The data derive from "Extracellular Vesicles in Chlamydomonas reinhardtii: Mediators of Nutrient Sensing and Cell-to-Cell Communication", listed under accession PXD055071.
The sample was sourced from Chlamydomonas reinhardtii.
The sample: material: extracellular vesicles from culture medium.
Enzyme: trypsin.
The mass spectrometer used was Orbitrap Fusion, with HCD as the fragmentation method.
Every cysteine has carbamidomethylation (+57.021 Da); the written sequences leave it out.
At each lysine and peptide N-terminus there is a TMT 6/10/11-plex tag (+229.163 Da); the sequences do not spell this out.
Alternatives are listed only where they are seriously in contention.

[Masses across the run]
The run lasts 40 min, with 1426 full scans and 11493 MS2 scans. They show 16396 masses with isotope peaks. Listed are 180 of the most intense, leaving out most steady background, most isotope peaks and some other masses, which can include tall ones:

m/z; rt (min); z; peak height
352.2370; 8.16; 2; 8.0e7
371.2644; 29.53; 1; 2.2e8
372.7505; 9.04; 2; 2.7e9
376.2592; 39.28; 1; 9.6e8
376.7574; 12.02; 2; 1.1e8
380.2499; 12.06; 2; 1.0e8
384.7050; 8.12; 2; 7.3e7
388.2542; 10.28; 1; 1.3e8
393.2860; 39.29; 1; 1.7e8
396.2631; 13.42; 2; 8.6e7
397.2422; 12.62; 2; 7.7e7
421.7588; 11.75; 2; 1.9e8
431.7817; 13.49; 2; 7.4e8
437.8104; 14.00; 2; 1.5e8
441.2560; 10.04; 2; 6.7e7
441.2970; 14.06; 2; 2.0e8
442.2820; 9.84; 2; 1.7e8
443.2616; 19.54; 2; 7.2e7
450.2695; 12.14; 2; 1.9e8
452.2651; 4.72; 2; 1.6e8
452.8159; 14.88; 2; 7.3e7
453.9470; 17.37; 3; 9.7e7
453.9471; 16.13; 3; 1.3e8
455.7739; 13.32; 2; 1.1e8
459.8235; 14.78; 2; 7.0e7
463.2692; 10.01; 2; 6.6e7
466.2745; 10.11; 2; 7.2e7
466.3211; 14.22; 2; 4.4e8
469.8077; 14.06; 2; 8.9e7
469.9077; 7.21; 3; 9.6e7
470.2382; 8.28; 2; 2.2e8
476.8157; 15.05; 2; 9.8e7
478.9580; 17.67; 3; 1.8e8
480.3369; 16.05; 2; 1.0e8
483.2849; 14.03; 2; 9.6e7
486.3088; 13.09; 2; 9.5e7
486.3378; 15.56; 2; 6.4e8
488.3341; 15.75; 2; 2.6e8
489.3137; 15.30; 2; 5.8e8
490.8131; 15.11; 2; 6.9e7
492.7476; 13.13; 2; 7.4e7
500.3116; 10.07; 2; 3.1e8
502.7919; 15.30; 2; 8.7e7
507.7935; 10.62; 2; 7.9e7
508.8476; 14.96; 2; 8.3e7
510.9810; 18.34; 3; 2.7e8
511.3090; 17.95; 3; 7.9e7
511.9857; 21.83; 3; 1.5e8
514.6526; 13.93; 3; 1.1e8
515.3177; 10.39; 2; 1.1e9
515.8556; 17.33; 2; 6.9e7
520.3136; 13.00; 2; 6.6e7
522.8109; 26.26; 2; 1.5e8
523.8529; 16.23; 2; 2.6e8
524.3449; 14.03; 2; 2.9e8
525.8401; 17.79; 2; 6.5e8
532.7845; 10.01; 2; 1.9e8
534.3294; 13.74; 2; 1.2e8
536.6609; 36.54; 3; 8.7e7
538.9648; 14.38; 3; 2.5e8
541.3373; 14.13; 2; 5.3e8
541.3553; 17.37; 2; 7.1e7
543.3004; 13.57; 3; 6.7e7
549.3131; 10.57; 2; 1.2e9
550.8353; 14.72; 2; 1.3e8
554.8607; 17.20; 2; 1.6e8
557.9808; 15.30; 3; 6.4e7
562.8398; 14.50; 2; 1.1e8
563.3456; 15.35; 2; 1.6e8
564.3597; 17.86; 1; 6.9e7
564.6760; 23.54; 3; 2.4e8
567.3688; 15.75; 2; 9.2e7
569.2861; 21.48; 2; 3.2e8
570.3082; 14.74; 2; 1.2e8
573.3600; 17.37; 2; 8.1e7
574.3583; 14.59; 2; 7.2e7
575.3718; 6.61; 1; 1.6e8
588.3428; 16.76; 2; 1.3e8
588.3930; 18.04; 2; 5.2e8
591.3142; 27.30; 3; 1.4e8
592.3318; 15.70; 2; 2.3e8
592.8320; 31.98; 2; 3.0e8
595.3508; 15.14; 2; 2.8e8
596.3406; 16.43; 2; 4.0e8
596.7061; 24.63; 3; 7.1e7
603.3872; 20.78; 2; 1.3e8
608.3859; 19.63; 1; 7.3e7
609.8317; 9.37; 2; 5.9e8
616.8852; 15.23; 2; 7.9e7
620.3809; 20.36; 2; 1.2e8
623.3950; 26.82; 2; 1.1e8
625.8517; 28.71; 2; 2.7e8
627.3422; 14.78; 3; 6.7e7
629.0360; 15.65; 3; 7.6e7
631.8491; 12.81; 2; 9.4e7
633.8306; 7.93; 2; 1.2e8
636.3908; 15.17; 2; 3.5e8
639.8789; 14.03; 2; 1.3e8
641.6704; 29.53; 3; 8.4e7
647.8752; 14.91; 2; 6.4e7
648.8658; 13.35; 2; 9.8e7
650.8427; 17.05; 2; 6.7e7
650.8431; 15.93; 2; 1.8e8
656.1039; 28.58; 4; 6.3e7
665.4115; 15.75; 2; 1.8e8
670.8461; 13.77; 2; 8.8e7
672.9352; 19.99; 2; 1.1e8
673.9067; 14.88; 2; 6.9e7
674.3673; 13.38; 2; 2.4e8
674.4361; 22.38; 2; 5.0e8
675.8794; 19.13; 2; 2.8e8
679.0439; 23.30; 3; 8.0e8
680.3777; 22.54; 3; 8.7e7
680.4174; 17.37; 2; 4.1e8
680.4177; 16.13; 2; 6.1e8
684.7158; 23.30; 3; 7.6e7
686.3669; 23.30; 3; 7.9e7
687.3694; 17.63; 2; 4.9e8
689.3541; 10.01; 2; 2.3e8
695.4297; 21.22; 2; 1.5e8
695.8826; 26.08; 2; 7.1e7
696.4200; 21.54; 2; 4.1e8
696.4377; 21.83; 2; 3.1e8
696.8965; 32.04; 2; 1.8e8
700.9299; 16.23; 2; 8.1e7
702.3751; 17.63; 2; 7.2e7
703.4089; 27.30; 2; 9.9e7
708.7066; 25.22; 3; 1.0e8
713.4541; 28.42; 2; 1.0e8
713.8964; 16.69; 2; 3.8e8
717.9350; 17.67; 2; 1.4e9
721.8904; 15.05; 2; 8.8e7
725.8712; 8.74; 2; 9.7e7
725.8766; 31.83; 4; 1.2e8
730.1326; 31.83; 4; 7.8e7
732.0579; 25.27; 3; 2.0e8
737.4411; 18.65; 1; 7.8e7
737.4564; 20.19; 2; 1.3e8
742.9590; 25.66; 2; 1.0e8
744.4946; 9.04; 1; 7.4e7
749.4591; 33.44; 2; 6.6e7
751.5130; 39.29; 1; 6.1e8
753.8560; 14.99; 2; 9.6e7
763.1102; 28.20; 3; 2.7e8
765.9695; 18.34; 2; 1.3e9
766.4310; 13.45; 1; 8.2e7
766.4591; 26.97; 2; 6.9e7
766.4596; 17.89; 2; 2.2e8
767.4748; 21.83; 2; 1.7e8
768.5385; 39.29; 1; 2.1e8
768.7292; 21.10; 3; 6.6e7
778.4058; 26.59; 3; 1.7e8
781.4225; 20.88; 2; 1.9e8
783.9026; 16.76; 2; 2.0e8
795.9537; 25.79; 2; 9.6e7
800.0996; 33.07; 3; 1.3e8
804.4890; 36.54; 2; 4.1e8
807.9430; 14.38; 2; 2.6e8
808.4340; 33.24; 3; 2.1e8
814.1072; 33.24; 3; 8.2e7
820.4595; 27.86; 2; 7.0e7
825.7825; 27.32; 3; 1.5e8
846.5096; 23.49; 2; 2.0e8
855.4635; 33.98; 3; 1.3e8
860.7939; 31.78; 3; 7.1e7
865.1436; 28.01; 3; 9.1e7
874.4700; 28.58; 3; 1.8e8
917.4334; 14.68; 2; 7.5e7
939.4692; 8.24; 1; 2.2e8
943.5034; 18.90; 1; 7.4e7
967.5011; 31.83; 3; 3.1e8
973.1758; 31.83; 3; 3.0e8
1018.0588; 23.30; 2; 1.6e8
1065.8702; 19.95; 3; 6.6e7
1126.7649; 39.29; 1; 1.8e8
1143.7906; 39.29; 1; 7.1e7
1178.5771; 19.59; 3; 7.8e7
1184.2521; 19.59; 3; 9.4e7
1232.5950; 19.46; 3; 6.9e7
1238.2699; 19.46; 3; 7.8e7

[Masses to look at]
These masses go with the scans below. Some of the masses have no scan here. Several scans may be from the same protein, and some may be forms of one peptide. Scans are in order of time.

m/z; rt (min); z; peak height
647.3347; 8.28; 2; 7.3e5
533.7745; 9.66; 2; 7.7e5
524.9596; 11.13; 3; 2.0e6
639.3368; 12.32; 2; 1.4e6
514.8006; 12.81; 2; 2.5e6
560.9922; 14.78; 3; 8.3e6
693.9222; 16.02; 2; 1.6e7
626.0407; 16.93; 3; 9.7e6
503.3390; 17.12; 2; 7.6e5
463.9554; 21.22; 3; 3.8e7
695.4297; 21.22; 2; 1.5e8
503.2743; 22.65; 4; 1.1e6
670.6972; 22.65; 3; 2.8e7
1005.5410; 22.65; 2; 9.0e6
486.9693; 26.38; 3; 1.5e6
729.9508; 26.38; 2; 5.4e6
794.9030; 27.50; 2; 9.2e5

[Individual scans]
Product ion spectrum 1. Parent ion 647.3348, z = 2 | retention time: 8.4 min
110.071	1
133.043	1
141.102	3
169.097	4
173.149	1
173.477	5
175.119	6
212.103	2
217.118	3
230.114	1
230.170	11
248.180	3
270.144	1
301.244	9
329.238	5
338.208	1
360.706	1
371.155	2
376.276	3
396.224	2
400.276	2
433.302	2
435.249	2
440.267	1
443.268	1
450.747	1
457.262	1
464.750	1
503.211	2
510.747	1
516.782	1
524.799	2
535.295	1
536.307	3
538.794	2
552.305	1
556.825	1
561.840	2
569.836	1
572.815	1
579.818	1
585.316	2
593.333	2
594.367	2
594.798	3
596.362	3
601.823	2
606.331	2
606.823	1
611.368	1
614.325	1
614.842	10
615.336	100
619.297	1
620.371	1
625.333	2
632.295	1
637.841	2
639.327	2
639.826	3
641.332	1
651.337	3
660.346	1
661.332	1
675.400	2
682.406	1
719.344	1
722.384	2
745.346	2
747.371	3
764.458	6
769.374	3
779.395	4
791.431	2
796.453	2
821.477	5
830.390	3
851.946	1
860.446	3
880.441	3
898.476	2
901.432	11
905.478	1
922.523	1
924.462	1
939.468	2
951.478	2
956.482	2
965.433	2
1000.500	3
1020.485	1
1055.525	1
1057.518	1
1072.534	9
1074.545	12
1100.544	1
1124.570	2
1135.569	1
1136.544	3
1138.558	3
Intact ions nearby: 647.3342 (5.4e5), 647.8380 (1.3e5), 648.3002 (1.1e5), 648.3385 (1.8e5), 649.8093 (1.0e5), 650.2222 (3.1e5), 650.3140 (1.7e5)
Ion assignments: {"615.336": "precursor-CH4SO²⁺", "901.432": "y9-CH4SO", "230.170": "whole tag", "301.244": "a1", "175.119": "y1", "329.238": "b1", "747.371": "y7", "830.390": "y8-CH4SO", "860.446": "b7", "965.433": "y9", "956.482": "b8-CH4SO", "796.453": "b7-CH4SO", "400.276": "b2", "133.043": "Imm-C(cam)", "1020.485": "b8", "619.297": "y5", "682.406": "b6-CH4SO", "611.368": "b5-CH4SO"}
Sequences that fit:
  VAM(+15.99)AGANCVR, fairly confident, 90%

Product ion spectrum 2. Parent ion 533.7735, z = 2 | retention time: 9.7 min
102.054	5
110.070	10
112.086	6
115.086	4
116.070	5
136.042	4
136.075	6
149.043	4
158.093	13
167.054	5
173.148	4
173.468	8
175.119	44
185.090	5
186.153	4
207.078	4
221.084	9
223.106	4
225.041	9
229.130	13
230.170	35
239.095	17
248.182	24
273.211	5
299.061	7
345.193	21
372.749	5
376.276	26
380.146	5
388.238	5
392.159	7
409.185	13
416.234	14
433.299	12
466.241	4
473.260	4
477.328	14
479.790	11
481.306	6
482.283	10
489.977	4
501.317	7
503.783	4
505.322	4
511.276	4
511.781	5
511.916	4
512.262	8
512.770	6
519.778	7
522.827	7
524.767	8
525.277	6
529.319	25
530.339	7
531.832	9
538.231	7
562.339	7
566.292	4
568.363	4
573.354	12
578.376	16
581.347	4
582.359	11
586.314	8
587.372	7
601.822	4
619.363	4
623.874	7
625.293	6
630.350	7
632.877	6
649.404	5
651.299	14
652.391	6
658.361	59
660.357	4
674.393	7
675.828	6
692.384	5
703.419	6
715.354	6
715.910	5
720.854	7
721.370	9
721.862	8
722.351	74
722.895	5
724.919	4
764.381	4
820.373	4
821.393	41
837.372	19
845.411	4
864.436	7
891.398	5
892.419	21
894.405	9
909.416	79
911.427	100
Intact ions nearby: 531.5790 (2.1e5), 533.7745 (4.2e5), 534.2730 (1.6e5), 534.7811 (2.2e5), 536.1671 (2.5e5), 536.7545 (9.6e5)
Ion assignments: {"722.351": "y6", "658.361": "b4", "175.119": "y1", "821.393": "b5", "230.170": "whole tag", "529.319": "b3", "345.193": "b1", "416.234": "b2", "229.130": "y2-NH3", "158.093": "y1-NH3", "409.185": "y3", "524.767": "precursor-H2O²⁺", "392.159": "y3-NH3", "538.231": "y4", "112.086": "Imm-R-NH3", "388.238": "a2", "102.054": "Imm-E"}
Sequences that fit:
  DALEM(+31.99)AR, fairly confident, 90%

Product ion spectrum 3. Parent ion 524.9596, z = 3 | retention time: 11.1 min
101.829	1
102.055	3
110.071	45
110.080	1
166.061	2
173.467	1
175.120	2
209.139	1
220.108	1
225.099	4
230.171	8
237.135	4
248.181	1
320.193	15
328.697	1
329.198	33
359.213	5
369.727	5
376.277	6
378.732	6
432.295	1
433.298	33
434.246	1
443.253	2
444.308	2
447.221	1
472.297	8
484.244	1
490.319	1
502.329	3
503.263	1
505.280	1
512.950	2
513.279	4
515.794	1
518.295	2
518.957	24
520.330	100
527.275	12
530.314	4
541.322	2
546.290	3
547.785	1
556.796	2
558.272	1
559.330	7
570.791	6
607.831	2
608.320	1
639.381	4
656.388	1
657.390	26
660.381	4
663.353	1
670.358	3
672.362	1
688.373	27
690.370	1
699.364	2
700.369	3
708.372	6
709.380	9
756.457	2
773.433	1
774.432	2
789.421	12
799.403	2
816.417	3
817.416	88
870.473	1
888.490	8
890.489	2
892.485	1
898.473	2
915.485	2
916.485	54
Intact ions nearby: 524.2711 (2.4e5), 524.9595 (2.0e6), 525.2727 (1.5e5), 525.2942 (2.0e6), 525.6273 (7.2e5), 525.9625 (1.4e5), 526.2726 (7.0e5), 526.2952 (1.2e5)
Ion assignments: {"520.330": "y3", "817.416": "b5", "916.485": "b6", "110.071": "Imm-H", "329.198": "y4²⁺", "433.298": "y2", "688.373": "b4", "657.390": "y4", "518.957": "precursor-H2O³⁺", "320.193": "y4-H2O²⁺", "789.421": "a5", "527.275": "b7²⁺", "888.490": "a6", "230.171": "whole tag", "472.297": "b2", "559.330": "b3", "378.732": "y5²⁺", "570.791": "b8²⁺", "376.277": "y1", "359.213": "b1", "369.727": "y5-H2O²⁺", "225.099": "int HS", "639.381": "y4-H2O", "237.135": "int VH", "660.381": "a4", "102.055": "Imm-E", "670.358": "b4-H2O", "541.322": "b3-H2O", "756.457": "y5", "898.473": "b6-H2O", "443.253": "y6²⁺", "799.403": "b5-H2O", "607.831": "y9²⁺", "209.139": "int VH-CO", "434.246": "y6-H2O²⁺"}
Sequences that fit:
  EISEEVHSGK, confident, 99%

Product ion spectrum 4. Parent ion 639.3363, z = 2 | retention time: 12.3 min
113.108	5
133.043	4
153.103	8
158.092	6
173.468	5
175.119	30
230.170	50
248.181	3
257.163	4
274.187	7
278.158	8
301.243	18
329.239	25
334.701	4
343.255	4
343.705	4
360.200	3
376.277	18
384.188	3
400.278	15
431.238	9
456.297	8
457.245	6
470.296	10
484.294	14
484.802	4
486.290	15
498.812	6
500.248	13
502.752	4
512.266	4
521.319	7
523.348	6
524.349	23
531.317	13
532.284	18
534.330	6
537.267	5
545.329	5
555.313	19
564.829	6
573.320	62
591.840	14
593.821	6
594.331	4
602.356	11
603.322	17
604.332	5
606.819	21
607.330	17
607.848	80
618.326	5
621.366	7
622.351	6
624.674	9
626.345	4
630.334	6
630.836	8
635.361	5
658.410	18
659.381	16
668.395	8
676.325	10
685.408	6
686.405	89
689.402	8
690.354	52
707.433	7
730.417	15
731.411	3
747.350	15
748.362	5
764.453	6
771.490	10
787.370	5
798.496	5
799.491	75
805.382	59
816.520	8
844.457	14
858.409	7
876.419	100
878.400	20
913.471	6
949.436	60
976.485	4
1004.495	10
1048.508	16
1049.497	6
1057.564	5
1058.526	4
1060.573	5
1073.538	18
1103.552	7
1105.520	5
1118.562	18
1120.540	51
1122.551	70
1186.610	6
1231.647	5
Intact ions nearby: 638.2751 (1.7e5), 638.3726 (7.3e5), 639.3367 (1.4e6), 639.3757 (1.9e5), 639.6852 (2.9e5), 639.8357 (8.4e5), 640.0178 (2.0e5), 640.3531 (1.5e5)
Compared with scan 1, this peptide measures about 16.00 Da lighter. Recurring here: scan 1's b1, b2 and y1. Shifted by that mass: scan 1's b7 to 844.457, b8 to 1004.495, y9 to 949.436.
Ion assignments: {"949.436": "y9", "230.170": "whole tag", "175.119": "y1", "329.239": "b1", "878.400": "y8", "301.243": "a1", "659.381": "b5", "400.278": "b2", "747.350": "y7", "730.417": "b6", "844.457": "b7", "531.317": "b3", "602.356": "b4", "1004.495": "b8", "676.325": "y6", "630.836": "precursor-H2O²⁺ 13C", "274.187": "y2", "1103.552": "b9", "630.334": "precursor-H2O²⁺", "158.092": "y1-NH3", "257.163": "y2-NH3", "133.043": "Imm-C(cam)"}
Sequences that fit:
  VAMAGANCVR, confident, 99%

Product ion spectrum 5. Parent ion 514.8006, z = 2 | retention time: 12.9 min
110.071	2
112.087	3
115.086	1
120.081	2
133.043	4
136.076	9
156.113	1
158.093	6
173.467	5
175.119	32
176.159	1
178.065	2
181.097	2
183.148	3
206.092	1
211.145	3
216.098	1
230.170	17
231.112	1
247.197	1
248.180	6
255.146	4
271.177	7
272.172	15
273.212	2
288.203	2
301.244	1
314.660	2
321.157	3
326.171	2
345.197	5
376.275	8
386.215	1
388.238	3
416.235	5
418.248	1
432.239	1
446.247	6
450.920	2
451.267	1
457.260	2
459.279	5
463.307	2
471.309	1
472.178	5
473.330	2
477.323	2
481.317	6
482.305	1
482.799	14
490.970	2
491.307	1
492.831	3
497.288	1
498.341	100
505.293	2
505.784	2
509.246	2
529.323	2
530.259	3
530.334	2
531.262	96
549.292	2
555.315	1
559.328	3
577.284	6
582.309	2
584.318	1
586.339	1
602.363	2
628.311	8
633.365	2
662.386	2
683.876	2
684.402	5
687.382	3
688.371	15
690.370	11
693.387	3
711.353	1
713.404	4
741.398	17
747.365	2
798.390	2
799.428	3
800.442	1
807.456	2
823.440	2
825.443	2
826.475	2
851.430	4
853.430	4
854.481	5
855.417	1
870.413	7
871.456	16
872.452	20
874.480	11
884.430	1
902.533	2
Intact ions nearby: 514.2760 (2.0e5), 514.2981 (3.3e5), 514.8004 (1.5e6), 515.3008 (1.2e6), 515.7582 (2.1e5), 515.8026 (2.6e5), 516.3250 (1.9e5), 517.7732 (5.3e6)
Ion assignments: {"498.341": "y4", "531.262": "b3", "175.119": "y1", "741.398": "b5", "230.170": "whole tag", "628.311": "b4", "271.177": "y2-NH3", "481.317": "y4-NH3", "158.093": "y1-NH3", "345.197": "b1", "854.481": "b6", "416.235": "b2", "684.402": "y6", "713.404": "a5", "211.145": "int PI", "388.238": "a2", "112.087": "Imm-R-NH3", "183.148": "int PI-CO", "288.203": "y2", "326.171": "int DPI"}
Sequences that fit:
  DADPIIR, fairly confident, 95%

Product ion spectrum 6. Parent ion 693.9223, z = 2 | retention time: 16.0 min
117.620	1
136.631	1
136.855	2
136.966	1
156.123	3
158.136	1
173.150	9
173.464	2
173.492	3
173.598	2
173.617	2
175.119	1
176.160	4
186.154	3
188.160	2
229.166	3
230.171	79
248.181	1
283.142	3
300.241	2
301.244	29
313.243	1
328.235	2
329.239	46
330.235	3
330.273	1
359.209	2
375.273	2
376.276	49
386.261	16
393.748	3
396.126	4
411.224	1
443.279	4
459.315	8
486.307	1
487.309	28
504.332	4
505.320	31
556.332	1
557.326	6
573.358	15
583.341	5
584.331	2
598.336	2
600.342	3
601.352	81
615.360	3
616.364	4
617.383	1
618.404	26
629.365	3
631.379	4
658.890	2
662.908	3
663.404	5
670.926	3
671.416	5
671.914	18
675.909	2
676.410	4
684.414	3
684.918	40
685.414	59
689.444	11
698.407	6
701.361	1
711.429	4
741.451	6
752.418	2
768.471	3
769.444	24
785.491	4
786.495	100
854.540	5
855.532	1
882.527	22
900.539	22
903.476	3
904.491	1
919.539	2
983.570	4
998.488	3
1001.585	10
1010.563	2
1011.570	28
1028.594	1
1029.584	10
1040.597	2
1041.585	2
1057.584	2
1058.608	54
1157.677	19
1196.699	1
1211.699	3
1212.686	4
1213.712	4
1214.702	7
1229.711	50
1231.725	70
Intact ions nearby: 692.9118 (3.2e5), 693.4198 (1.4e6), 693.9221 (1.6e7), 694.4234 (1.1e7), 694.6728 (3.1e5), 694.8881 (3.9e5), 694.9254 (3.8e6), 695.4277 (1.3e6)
Ion assignments: {"786.495": "y5", "601.352": "b4", "230.171": "whole tag", "685.414": "precursor-NH3²⁺", "1058.608": "y8", "376.276": "y1", "329.239": "b1", "684.918": "precursor-H2O²⁺", "505.320": "y2", "301.244": "a1", "1011.570": "b8", "487.309": "b3", "618.404": "y3", "769.444": "b6", "900.539": "y6", "882.527": "b7", "386.261": "b2", "573.358": "a4", "689.444": "y4", "1001.585": "y7", "459.315": "a3", "741.451": "a6", "698.407": "b5", "583.341": "b4-H2O", "983.570": "y7-H2O", "393.748": "y5²⁺", "283.142": "int NPA", "584.331": "b4-NH3", "752.418": "b6-NH3", "1040.597": "y8-H2O", "1041.585": "y8-NH3", "411.224": "int PALE"}
Sequences that fit:
  VGTNPALEK, confident, 99%

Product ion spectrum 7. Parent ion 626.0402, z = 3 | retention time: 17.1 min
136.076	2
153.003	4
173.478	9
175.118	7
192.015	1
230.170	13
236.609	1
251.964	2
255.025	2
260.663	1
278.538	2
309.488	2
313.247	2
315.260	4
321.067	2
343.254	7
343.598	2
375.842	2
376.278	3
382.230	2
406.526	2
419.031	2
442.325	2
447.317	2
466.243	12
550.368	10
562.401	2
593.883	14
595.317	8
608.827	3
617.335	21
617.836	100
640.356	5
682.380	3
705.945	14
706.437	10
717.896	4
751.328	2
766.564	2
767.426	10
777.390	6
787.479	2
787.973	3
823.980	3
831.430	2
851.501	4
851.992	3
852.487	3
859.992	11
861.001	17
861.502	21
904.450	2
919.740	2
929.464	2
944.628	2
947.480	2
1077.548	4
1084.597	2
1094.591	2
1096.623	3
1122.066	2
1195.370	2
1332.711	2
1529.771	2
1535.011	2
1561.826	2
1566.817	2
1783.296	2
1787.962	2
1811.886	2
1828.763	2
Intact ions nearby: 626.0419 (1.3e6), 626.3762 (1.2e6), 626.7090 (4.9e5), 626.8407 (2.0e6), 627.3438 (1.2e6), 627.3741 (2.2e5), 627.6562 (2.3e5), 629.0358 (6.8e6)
Ion assignments: {"705.945": "b10²⁺", "230.170": "whole tag", "466.243": "y3", "767.426": "y12²⁺", "550.368": "b7²⁺", "343.254": "b1", "175.118": "y1", "777.390": "y6", "717.896": "y11²⁺", "851.501": "b12²⁺", "315.260": "a1", "682.380": "y10²⁺", "442.325": "b2", "136.076": "Imm-Y", "787.479": "b11²⁺"}
Sequences that fit:
  IVAASAKPVDYQR, confident, 98%

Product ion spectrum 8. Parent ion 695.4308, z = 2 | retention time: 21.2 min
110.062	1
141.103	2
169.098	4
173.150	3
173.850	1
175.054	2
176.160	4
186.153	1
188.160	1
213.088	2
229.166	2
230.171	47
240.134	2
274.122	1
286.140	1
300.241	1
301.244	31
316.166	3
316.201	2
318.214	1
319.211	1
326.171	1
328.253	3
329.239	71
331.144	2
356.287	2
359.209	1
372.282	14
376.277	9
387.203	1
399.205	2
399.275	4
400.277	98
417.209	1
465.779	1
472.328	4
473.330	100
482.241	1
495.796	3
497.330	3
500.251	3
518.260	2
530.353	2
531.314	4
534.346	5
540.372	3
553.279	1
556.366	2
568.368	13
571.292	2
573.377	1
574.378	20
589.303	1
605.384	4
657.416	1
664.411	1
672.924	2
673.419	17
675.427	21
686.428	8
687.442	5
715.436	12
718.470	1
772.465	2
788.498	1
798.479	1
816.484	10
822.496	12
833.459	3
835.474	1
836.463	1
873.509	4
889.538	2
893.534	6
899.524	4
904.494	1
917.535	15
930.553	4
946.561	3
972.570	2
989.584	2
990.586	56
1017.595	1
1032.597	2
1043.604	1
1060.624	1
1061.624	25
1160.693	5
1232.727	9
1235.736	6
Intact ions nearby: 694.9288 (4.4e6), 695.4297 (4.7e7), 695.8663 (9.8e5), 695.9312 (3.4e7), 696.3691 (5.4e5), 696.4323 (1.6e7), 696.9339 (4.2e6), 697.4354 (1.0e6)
Ion assignments: {"473.330": "y2", "400.277": "b2", "329.239": "b1", "990.586": "y7", "230.171": "whole tag", "301.244": "a1", "1061.624": "y8", "675.427": "y4", "574.378": "y3", "917.535": "b7", "372.282": "a2", "568.368": "b4", "822.496": "y5", "715.436": "b5", "816.484": "b6", "376.277": "y1", "686.428": "precursor-H2O²⁺", "893.534": "y6", "687.442": "a5", "531.314": "y8²⁺", "169.098": "int AP", "899.524": "b7-H2O", "540.372": "a4", "495.796": "y7²⁺", "497.330": "b3", "316.166": "int PAF", "889.538": "a7", "240.134": "int APA", "556.366": "y3-H2O", "972.570": "y7-H2O", "141.103": "int AP-CO", "518.260": "int PAFTT", "387.203": "int APAF", "798.479": "b6-H2O", "1043.604": "y8-H2O", "657.416": "y4-H2O"}
Sequences that fit:
  VAPAFTTPK, confident, 99%

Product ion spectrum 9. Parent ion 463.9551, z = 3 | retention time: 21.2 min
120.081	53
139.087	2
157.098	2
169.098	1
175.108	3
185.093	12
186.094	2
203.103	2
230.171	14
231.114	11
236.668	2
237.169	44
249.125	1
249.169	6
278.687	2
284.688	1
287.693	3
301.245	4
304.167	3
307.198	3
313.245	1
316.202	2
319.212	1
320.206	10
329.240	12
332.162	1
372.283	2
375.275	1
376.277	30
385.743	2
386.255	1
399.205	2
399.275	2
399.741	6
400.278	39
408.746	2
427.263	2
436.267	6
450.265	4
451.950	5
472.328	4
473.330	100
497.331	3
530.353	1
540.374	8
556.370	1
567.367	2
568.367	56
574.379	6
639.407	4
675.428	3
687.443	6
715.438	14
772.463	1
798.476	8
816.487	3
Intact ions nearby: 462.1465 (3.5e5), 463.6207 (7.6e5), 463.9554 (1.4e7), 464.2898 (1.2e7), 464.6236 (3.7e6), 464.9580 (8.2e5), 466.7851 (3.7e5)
The same neutral mass as scan 8, in a different charge state and at about the same time. Recurring here: scan 8's b3, b4, b5, b6, y1, y2, y3 and y4.
Ion assignments: {"473.330": "y2", "568.367": "b4", "120.081": "Imm-F", "237.169": "y2²⁺", "400.278": "b2", "376.277": "y1", "715.438": "b5", "230.171": "whole tag", "329.240": "b1", "185.093": "int TT-H2O", "231.114": "int FT-H2O", "540.374": "a4", "798.476": "b6-H2O", "574.379": "y3", "687.443": "a5", "301.245": "a1", "175.108": "int TT-CO", "497.331": "b3", "675.428": "y4", "287.693": "y3²⁺", "816.487": "b6", "372.283": "a2", "278.687": "y3-H2O²⁺", "203.103": "int TT", "249.125": "int FT", "169.098": "int AP", "556.370": "y3-H2O"}
Sequences that fit:
  VAPAFTTPK, confident, 99%

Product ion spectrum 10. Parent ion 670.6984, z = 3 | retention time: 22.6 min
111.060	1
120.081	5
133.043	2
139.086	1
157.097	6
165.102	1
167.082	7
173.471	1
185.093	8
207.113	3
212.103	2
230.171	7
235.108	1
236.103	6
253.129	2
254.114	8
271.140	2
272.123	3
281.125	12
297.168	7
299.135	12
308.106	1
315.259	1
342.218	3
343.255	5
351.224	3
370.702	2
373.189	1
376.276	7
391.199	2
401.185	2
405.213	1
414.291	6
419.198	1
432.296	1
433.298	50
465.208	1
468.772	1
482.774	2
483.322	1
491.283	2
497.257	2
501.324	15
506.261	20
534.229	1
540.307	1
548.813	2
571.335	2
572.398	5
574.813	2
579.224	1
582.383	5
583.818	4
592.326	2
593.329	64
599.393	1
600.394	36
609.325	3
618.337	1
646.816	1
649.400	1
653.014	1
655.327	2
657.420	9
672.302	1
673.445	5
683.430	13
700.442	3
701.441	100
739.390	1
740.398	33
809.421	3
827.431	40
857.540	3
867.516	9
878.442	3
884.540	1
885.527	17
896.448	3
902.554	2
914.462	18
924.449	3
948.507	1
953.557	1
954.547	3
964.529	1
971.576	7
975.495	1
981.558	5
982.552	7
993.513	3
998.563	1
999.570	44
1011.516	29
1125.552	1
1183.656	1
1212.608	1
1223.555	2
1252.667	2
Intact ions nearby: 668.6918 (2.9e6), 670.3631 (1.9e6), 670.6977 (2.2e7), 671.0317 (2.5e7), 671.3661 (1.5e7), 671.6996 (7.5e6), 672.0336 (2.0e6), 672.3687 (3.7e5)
Ion assignments: {"701.441": "b5", "593.329": "y3", "433.298": "y2", "999.570": "b8", "827.431": "y5", "600.394": "b4", "740.398": "y4", "1011.516": "y7", "506.261": "y7²⁺", "914.462": "y6", "885.527": "b7", "501.324": "b3", "683.430": "b5-H2O", "281.125": "int PSN-H2O", "299.135": "int PSN", "867.516": "b7-H2O", "254.114": "int PSS-H2O", "185.093": "int PS", "376.276": "y1", "230.171": "whole tag", "167.082": "int PS-H2O", "971.576": "a8", "297.168": "y3²⁺", "982.552": "b8-H2O 13C", "414.291": "b2", "157.097": "int PS-CO", "120.081": "Imm-F", "981.558": "b8-H2O", "582.383": "b4-H2O", "572.398": "a4", "673.445": "a5", "343.255": "b1", "993.513": "y7-H2O", "207.113": "int SF-CO", "809.421": "y5-H2O", "272.123": "int PSS", "896.448": "y6-H2O", "133.043": "Imm-C(cam)", "370.702": "y4²⁺", "497.257": "y7-H2O²⁺", "1252.667": "b11-H2O", "655.327": "y10²⁺", "212.103": "int NP", "405.213": "y5-H2O²⁺", "1125.552": "y8", "646.816": "y10-NH3²⁺", "315.259": "a1", "235.108": "int SF", "308.106": "int FC", "1183.656": "b10", "579.224": "int PSSFC"}
Sequences that fit:
  LASVTPSNPSSFCGK, confident, 99%

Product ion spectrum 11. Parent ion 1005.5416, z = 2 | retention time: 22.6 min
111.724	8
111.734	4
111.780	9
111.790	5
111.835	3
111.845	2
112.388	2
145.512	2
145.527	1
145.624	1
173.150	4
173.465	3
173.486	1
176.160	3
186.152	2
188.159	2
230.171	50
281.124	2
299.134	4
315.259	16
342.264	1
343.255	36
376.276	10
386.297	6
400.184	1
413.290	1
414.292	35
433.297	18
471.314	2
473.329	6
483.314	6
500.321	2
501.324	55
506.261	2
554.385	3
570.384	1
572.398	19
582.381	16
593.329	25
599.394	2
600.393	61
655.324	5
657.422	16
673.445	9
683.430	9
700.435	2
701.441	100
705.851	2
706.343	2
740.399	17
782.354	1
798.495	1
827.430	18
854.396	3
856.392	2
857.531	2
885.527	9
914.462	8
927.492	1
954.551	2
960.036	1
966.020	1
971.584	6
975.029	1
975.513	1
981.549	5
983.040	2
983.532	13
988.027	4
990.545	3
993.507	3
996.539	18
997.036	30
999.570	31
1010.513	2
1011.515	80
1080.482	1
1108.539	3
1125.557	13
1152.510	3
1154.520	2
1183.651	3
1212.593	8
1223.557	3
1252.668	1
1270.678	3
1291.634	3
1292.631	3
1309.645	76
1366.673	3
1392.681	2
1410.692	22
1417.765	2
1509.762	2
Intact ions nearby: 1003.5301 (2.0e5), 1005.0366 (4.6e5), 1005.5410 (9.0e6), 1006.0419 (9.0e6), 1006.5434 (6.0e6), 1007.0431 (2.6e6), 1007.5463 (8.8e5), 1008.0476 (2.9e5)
The same neutral mass as scan 10, in a different charge state and at about the same time. Shared peaks include scan 10's y3, y4, y5, y6, y7, y7²⁺, y8 and y10²⁺.
Ion assignments: {"701.441": "b5", "1011.515": "y7", "1309.645": "y10", "600.393": "b4", "501.324": "b3", "230.171": "whole tag", "343.255": "b1", "414.292": "b2", "999.570": "b8", "997.036": "precursor-NH3²⁺", "593.329": "y3", "1410.692": "y11", "572.398": "a4", "827.430": "y5", "433.297": "y2", "996.539": "precursor-H2O²⁺", "740.399": "y4", "315.259": "a1", "582.381": "b4-H2O", "1125.557": "y8", "376.276": "y1", "885.527": "b7", "683.430": "b5-H2O", "673.445": "a5", "1212.593": "y9", "914.462": "y6", "386.297": "a2", "473.329": "a3", "483.314": "b3-H2O", "655.324": "y10²⁺", "299.134": "int PSN", "1183.651": "b10", "1292.631": "y10-H2O 13C", "1108.539": "y8-NH3", "993.507": "y7-H2O", "1270.678": "b11", "1291.634": "y10-H2O", "281.124": "int PSN-H2O", "506.261": "y7²⁺", "705.851": "y11²⁺", "1509.762": "y12", "857.531": "a7", "1417.765": "b12", "1392.681": "y11-H2O", "1252.668": "b11-H2O", "400.184": "int TPSN", "798.495": "b6"}
Sequences that fit:
  LASVTPSNPSSFCGK, confident, 99%

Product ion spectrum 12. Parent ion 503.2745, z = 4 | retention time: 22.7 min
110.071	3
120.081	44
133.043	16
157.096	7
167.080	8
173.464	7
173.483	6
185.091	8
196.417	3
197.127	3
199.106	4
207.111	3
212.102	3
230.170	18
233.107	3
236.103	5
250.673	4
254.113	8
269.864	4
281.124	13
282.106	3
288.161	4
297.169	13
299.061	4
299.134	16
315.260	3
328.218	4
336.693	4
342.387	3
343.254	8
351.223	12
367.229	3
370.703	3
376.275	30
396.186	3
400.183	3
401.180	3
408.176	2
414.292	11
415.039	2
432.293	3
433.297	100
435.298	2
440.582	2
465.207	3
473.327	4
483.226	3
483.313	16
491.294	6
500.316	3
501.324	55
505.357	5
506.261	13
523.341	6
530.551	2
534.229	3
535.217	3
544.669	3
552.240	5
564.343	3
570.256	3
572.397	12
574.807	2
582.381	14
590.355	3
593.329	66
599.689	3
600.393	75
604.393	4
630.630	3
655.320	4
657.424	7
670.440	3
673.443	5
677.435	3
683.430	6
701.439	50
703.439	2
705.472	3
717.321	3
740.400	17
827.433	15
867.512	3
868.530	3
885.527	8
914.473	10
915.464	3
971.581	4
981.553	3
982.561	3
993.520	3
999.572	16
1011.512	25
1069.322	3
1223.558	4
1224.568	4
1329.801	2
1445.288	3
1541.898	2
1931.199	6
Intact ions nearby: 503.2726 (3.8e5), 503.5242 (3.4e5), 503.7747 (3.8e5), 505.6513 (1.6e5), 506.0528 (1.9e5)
The same neutral mass as scan 11, in a different charge state and at about the same time. Shared peaks include that scan's y2, y3, y4, y5, y6, y7, y7²⁺ and y10²⁺.
Ion assignments: {"433.297": "y2", "600.393": "b4", "593.329": "y3", "501.324": "b3", "701.439": "b5", "120.081": "Imm-F", "376.275": "y1", "1011.512": "y7", "230.170": "whole tag", "740.400": "y4", "483.313": "b3-H2O", "299.134": "int PSN", "133.043": "Imm-C(cam)", "999.572": "b8", "827.433": "y5", "582.381": "b4-H2O", "281.124": "int PSN-H2O", "297.169": "y3²⁺", "506.261": "y7²⁺", "572.397": "a4", "414.292": "b2", "914.473": "y6", "343.254": "b1", "167.080": "int PS-H2O", "885.527": "b7", "185.091": "int PS", "157.096": "int PS-CO", "683.430": "b5-H2O", "673.443": "a5", "655.320": "y10²⁺", "473.327": "a3", "199.106": "int TP", "570.256": "int PSNPSS", "867.512": "b7-H2O", "212.102": "int NP", "315.260": "a1", "370.703": "y4²⁺", "400.183": "int TPSN", "981.553": "b8-H2O", "396.186": "int PSNP"}
Sequences that fit:
  LASVTPSNPSSFCGK, confident, 99%

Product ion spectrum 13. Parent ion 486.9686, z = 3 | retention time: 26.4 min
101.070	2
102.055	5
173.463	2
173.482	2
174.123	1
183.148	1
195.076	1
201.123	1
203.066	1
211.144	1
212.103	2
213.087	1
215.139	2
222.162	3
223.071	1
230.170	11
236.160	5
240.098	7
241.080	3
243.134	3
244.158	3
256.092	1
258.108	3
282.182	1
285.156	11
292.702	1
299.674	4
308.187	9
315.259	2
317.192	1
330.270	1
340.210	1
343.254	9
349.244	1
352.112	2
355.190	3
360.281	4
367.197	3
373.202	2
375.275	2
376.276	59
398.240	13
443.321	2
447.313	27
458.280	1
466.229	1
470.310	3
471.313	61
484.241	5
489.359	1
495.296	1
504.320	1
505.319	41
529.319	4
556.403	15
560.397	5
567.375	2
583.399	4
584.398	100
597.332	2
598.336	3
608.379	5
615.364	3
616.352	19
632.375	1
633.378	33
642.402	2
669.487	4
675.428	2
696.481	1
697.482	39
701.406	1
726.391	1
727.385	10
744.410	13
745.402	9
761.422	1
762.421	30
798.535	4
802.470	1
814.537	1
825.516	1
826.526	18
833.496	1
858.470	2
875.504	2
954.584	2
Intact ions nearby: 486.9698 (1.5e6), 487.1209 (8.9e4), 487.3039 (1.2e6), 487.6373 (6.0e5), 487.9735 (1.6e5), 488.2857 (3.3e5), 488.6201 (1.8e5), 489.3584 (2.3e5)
Ion assignments: {"584.398": "b3", "471.313": "b2", "376.276": "y1", "505.319": "y2", "697.482": "b4", "633.378": "y3", "762.421": "y4", "616.352": "y3-NH3", "826.526": "b5", "556.403": "a3", "744.410": "y4-H2O", "230.170": "whole tag", "343.254": "b1", "308.187": "y3-H2O²⁺", "240.098": "int EQ-H2O", "102.055": "Imm-E", "669.487": "a4", "798.535": "a5", "615.364": "y3-H2O", "243.134": "int LE", "244.158": "y2-H2O²⁺", "258.108": "int EQ", "858.470": "y5-NH3", "443.321": "a2", "215.139": "int LE-CO", "954.584": "b6", "373.202": "y4-NH3²⁺", "315.259": "a1", "101.070": "Imm-Q", "875.504": "y5", "567.375": "b3-NH3", "317.192": "y3²⁺"}
Sequences that fit:
  LQLLEQEK, confident, 99%

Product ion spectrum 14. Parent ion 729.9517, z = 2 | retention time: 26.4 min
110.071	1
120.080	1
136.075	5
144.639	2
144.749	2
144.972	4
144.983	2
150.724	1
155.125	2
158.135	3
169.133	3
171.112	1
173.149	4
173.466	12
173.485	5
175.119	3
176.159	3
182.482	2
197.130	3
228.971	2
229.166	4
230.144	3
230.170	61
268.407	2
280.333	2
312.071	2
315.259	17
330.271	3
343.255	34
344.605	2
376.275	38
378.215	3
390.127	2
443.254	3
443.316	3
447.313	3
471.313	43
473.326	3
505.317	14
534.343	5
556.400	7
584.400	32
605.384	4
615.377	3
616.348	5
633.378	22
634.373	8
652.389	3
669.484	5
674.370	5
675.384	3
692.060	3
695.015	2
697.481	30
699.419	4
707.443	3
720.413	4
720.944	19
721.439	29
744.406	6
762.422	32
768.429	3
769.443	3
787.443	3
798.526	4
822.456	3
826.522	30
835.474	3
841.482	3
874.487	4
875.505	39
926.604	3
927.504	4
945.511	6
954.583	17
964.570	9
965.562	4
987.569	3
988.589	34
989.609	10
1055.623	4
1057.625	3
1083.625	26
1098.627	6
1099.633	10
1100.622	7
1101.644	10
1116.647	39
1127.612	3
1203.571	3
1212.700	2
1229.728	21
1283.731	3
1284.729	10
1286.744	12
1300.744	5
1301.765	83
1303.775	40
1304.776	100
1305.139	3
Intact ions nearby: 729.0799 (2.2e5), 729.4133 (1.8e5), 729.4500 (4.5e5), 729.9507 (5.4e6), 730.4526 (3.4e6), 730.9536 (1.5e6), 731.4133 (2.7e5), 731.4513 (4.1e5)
Same neutral mass as scan 13, in a different charge state and at about the same time. Shared peaks include scan 13's b4, b5, b6, y1, y2, y3, y4 and y5.
Ion assignments: {"230.170": "whole tag", "471.313": "b2", "1116.647": "y7", "875.505": "y5", "376.275": "y1", "343.255": "b1", "988.589": "y6", "584.400": "b3", "762.422": "y4", "826.522": "b5", "697.481": "b4", "721.439": "precursor-NH3²⁺", "1083.625": "b7", "633.378": "y3", "720.944": "precursor-H2O²⁺", "954.583": "b6", "315.259": "a1", "505.317": "y2", "556.400": "a3", "744.406": "y4-H2O", "1098.627": "y7-H2O", "616.348": "y3-NH3", "669.484": "a4", "798.526": "a5", "1055.623": "a7", "443.316": "a2"}
Sequences that fit:
  LQLLEQEK, confident, 99%

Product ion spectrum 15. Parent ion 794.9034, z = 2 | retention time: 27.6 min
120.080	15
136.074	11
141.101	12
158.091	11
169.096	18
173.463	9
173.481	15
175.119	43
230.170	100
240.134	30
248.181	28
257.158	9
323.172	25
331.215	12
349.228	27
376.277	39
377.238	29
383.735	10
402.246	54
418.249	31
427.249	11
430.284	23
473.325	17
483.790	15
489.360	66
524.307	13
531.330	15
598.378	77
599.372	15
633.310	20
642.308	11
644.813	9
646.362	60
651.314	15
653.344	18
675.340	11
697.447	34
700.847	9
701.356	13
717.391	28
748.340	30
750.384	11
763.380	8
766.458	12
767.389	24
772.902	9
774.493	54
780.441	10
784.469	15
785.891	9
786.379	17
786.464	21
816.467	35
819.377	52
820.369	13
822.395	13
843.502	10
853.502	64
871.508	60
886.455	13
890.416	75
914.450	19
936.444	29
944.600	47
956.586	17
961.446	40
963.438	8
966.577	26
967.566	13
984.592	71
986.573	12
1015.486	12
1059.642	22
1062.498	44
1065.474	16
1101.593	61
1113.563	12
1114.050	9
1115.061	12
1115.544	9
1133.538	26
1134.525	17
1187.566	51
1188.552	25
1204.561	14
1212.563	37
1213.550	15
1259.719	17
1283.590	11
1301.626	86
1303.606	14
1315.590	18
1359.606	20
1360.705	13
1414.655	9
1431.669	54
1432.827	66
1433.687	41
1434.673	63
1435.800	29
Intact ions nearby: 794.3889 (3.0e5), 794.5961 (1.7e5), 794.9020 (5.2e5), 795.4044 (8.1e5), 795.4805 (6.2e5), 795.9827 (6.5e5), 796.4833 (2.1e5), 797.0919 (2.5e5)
Ion assignments: {"230.170": "whole tag", "402.246": "y3", "1187.566": "b8", "175.119": "y1", "1212.563": "y10", "377.238": "b1", "936.444": "y8", "767.389": "b4", "914.450": "b5", "1315.590": "b9", "653.344": "b3", "786.379": "precursor-NH3²⁺", "120.080": "Imm-F", "822.395": "y7", "524.307": "b2", "675.340": "y6", "158.091": "y1-NH3", "257.158": "y2-NH3", "785.891": "precursor-H2O²⁺"}
Sequences that fit:
  FFENFTGDQVR, confident, 99%

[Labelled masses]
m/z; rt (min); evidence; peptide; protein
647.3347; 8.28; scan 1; VAM(+15.99)AGANCVR; IFT144
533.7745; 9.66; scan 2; DALEM(+31.99)AR; IFT144
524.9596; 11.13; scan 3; EISEEVHSGK; IFT144
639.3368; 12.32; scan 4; VAMAGANCVR; IFT144
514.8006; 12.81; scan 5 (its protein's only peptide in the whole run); DADPIIR; 26S proteasome non-ATPase regulatory subunit 1 homolog (A0A2K3CQS9) (rests on one peptide)
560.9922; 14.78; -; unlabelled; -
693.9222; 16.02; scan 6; VGTNPALEK; IFT144
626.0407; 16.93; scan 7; IVAASAKPVDYQR; IFT144
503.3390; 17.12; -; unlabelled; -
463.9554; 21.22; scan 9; VAPAFTTPK; Pherophorin domain-containing protein (A0A2K3CQ34)
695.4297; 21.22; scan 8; VAPAFTTPK; Pherophorin domain-containing protein (A0A2K3CQ34)
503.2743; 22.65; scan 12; LASVTPSNPSSFCGK; Pherophorin domain-containing protein (A0A2K3CQ34)
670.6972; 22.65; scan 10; LASVTPSNPSSFCGK; Pherophorin domain-containing protein (A0A2K3CQ34)
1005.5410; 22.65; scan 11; LASVTPSNPSSFCGK; Pherophorin domain-containing protein (A0A2K3CQ34)
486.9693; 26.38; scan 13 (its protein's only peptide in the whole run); LQLLEQEK; Uncharacterized protein (A8IW47) (rests on one peptide)
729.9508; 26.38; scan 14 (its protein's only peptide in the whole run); LQLLEQEK; Uncharacterized protein (A8IW47) (rests on one peptide)
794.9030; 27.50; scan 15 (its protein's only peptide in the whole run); FFENFTGDQVR; Aldehyde dehydrogenase domain-containing protein (A8J5Z8) (rests on one peptide)

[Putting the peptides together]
- Scans 1, 2, 3, 4, 6 and 7: 5 peptides of Intraflagellar transport protein 144 (IFT144, A9XPA7). These scans cover residues 276-285, 302-311, 1017-1029, 1063-1071 and 1121-1127 of its 1367 residues.
- Scans 8, 9, 10, 11 and 12: 2 peptides of Pherophorin domain-containing protein (CHLRE_17g717850v5, A0A2K3CQ34). These scans cover residues 110-118 and 482-496 of its 603 residues.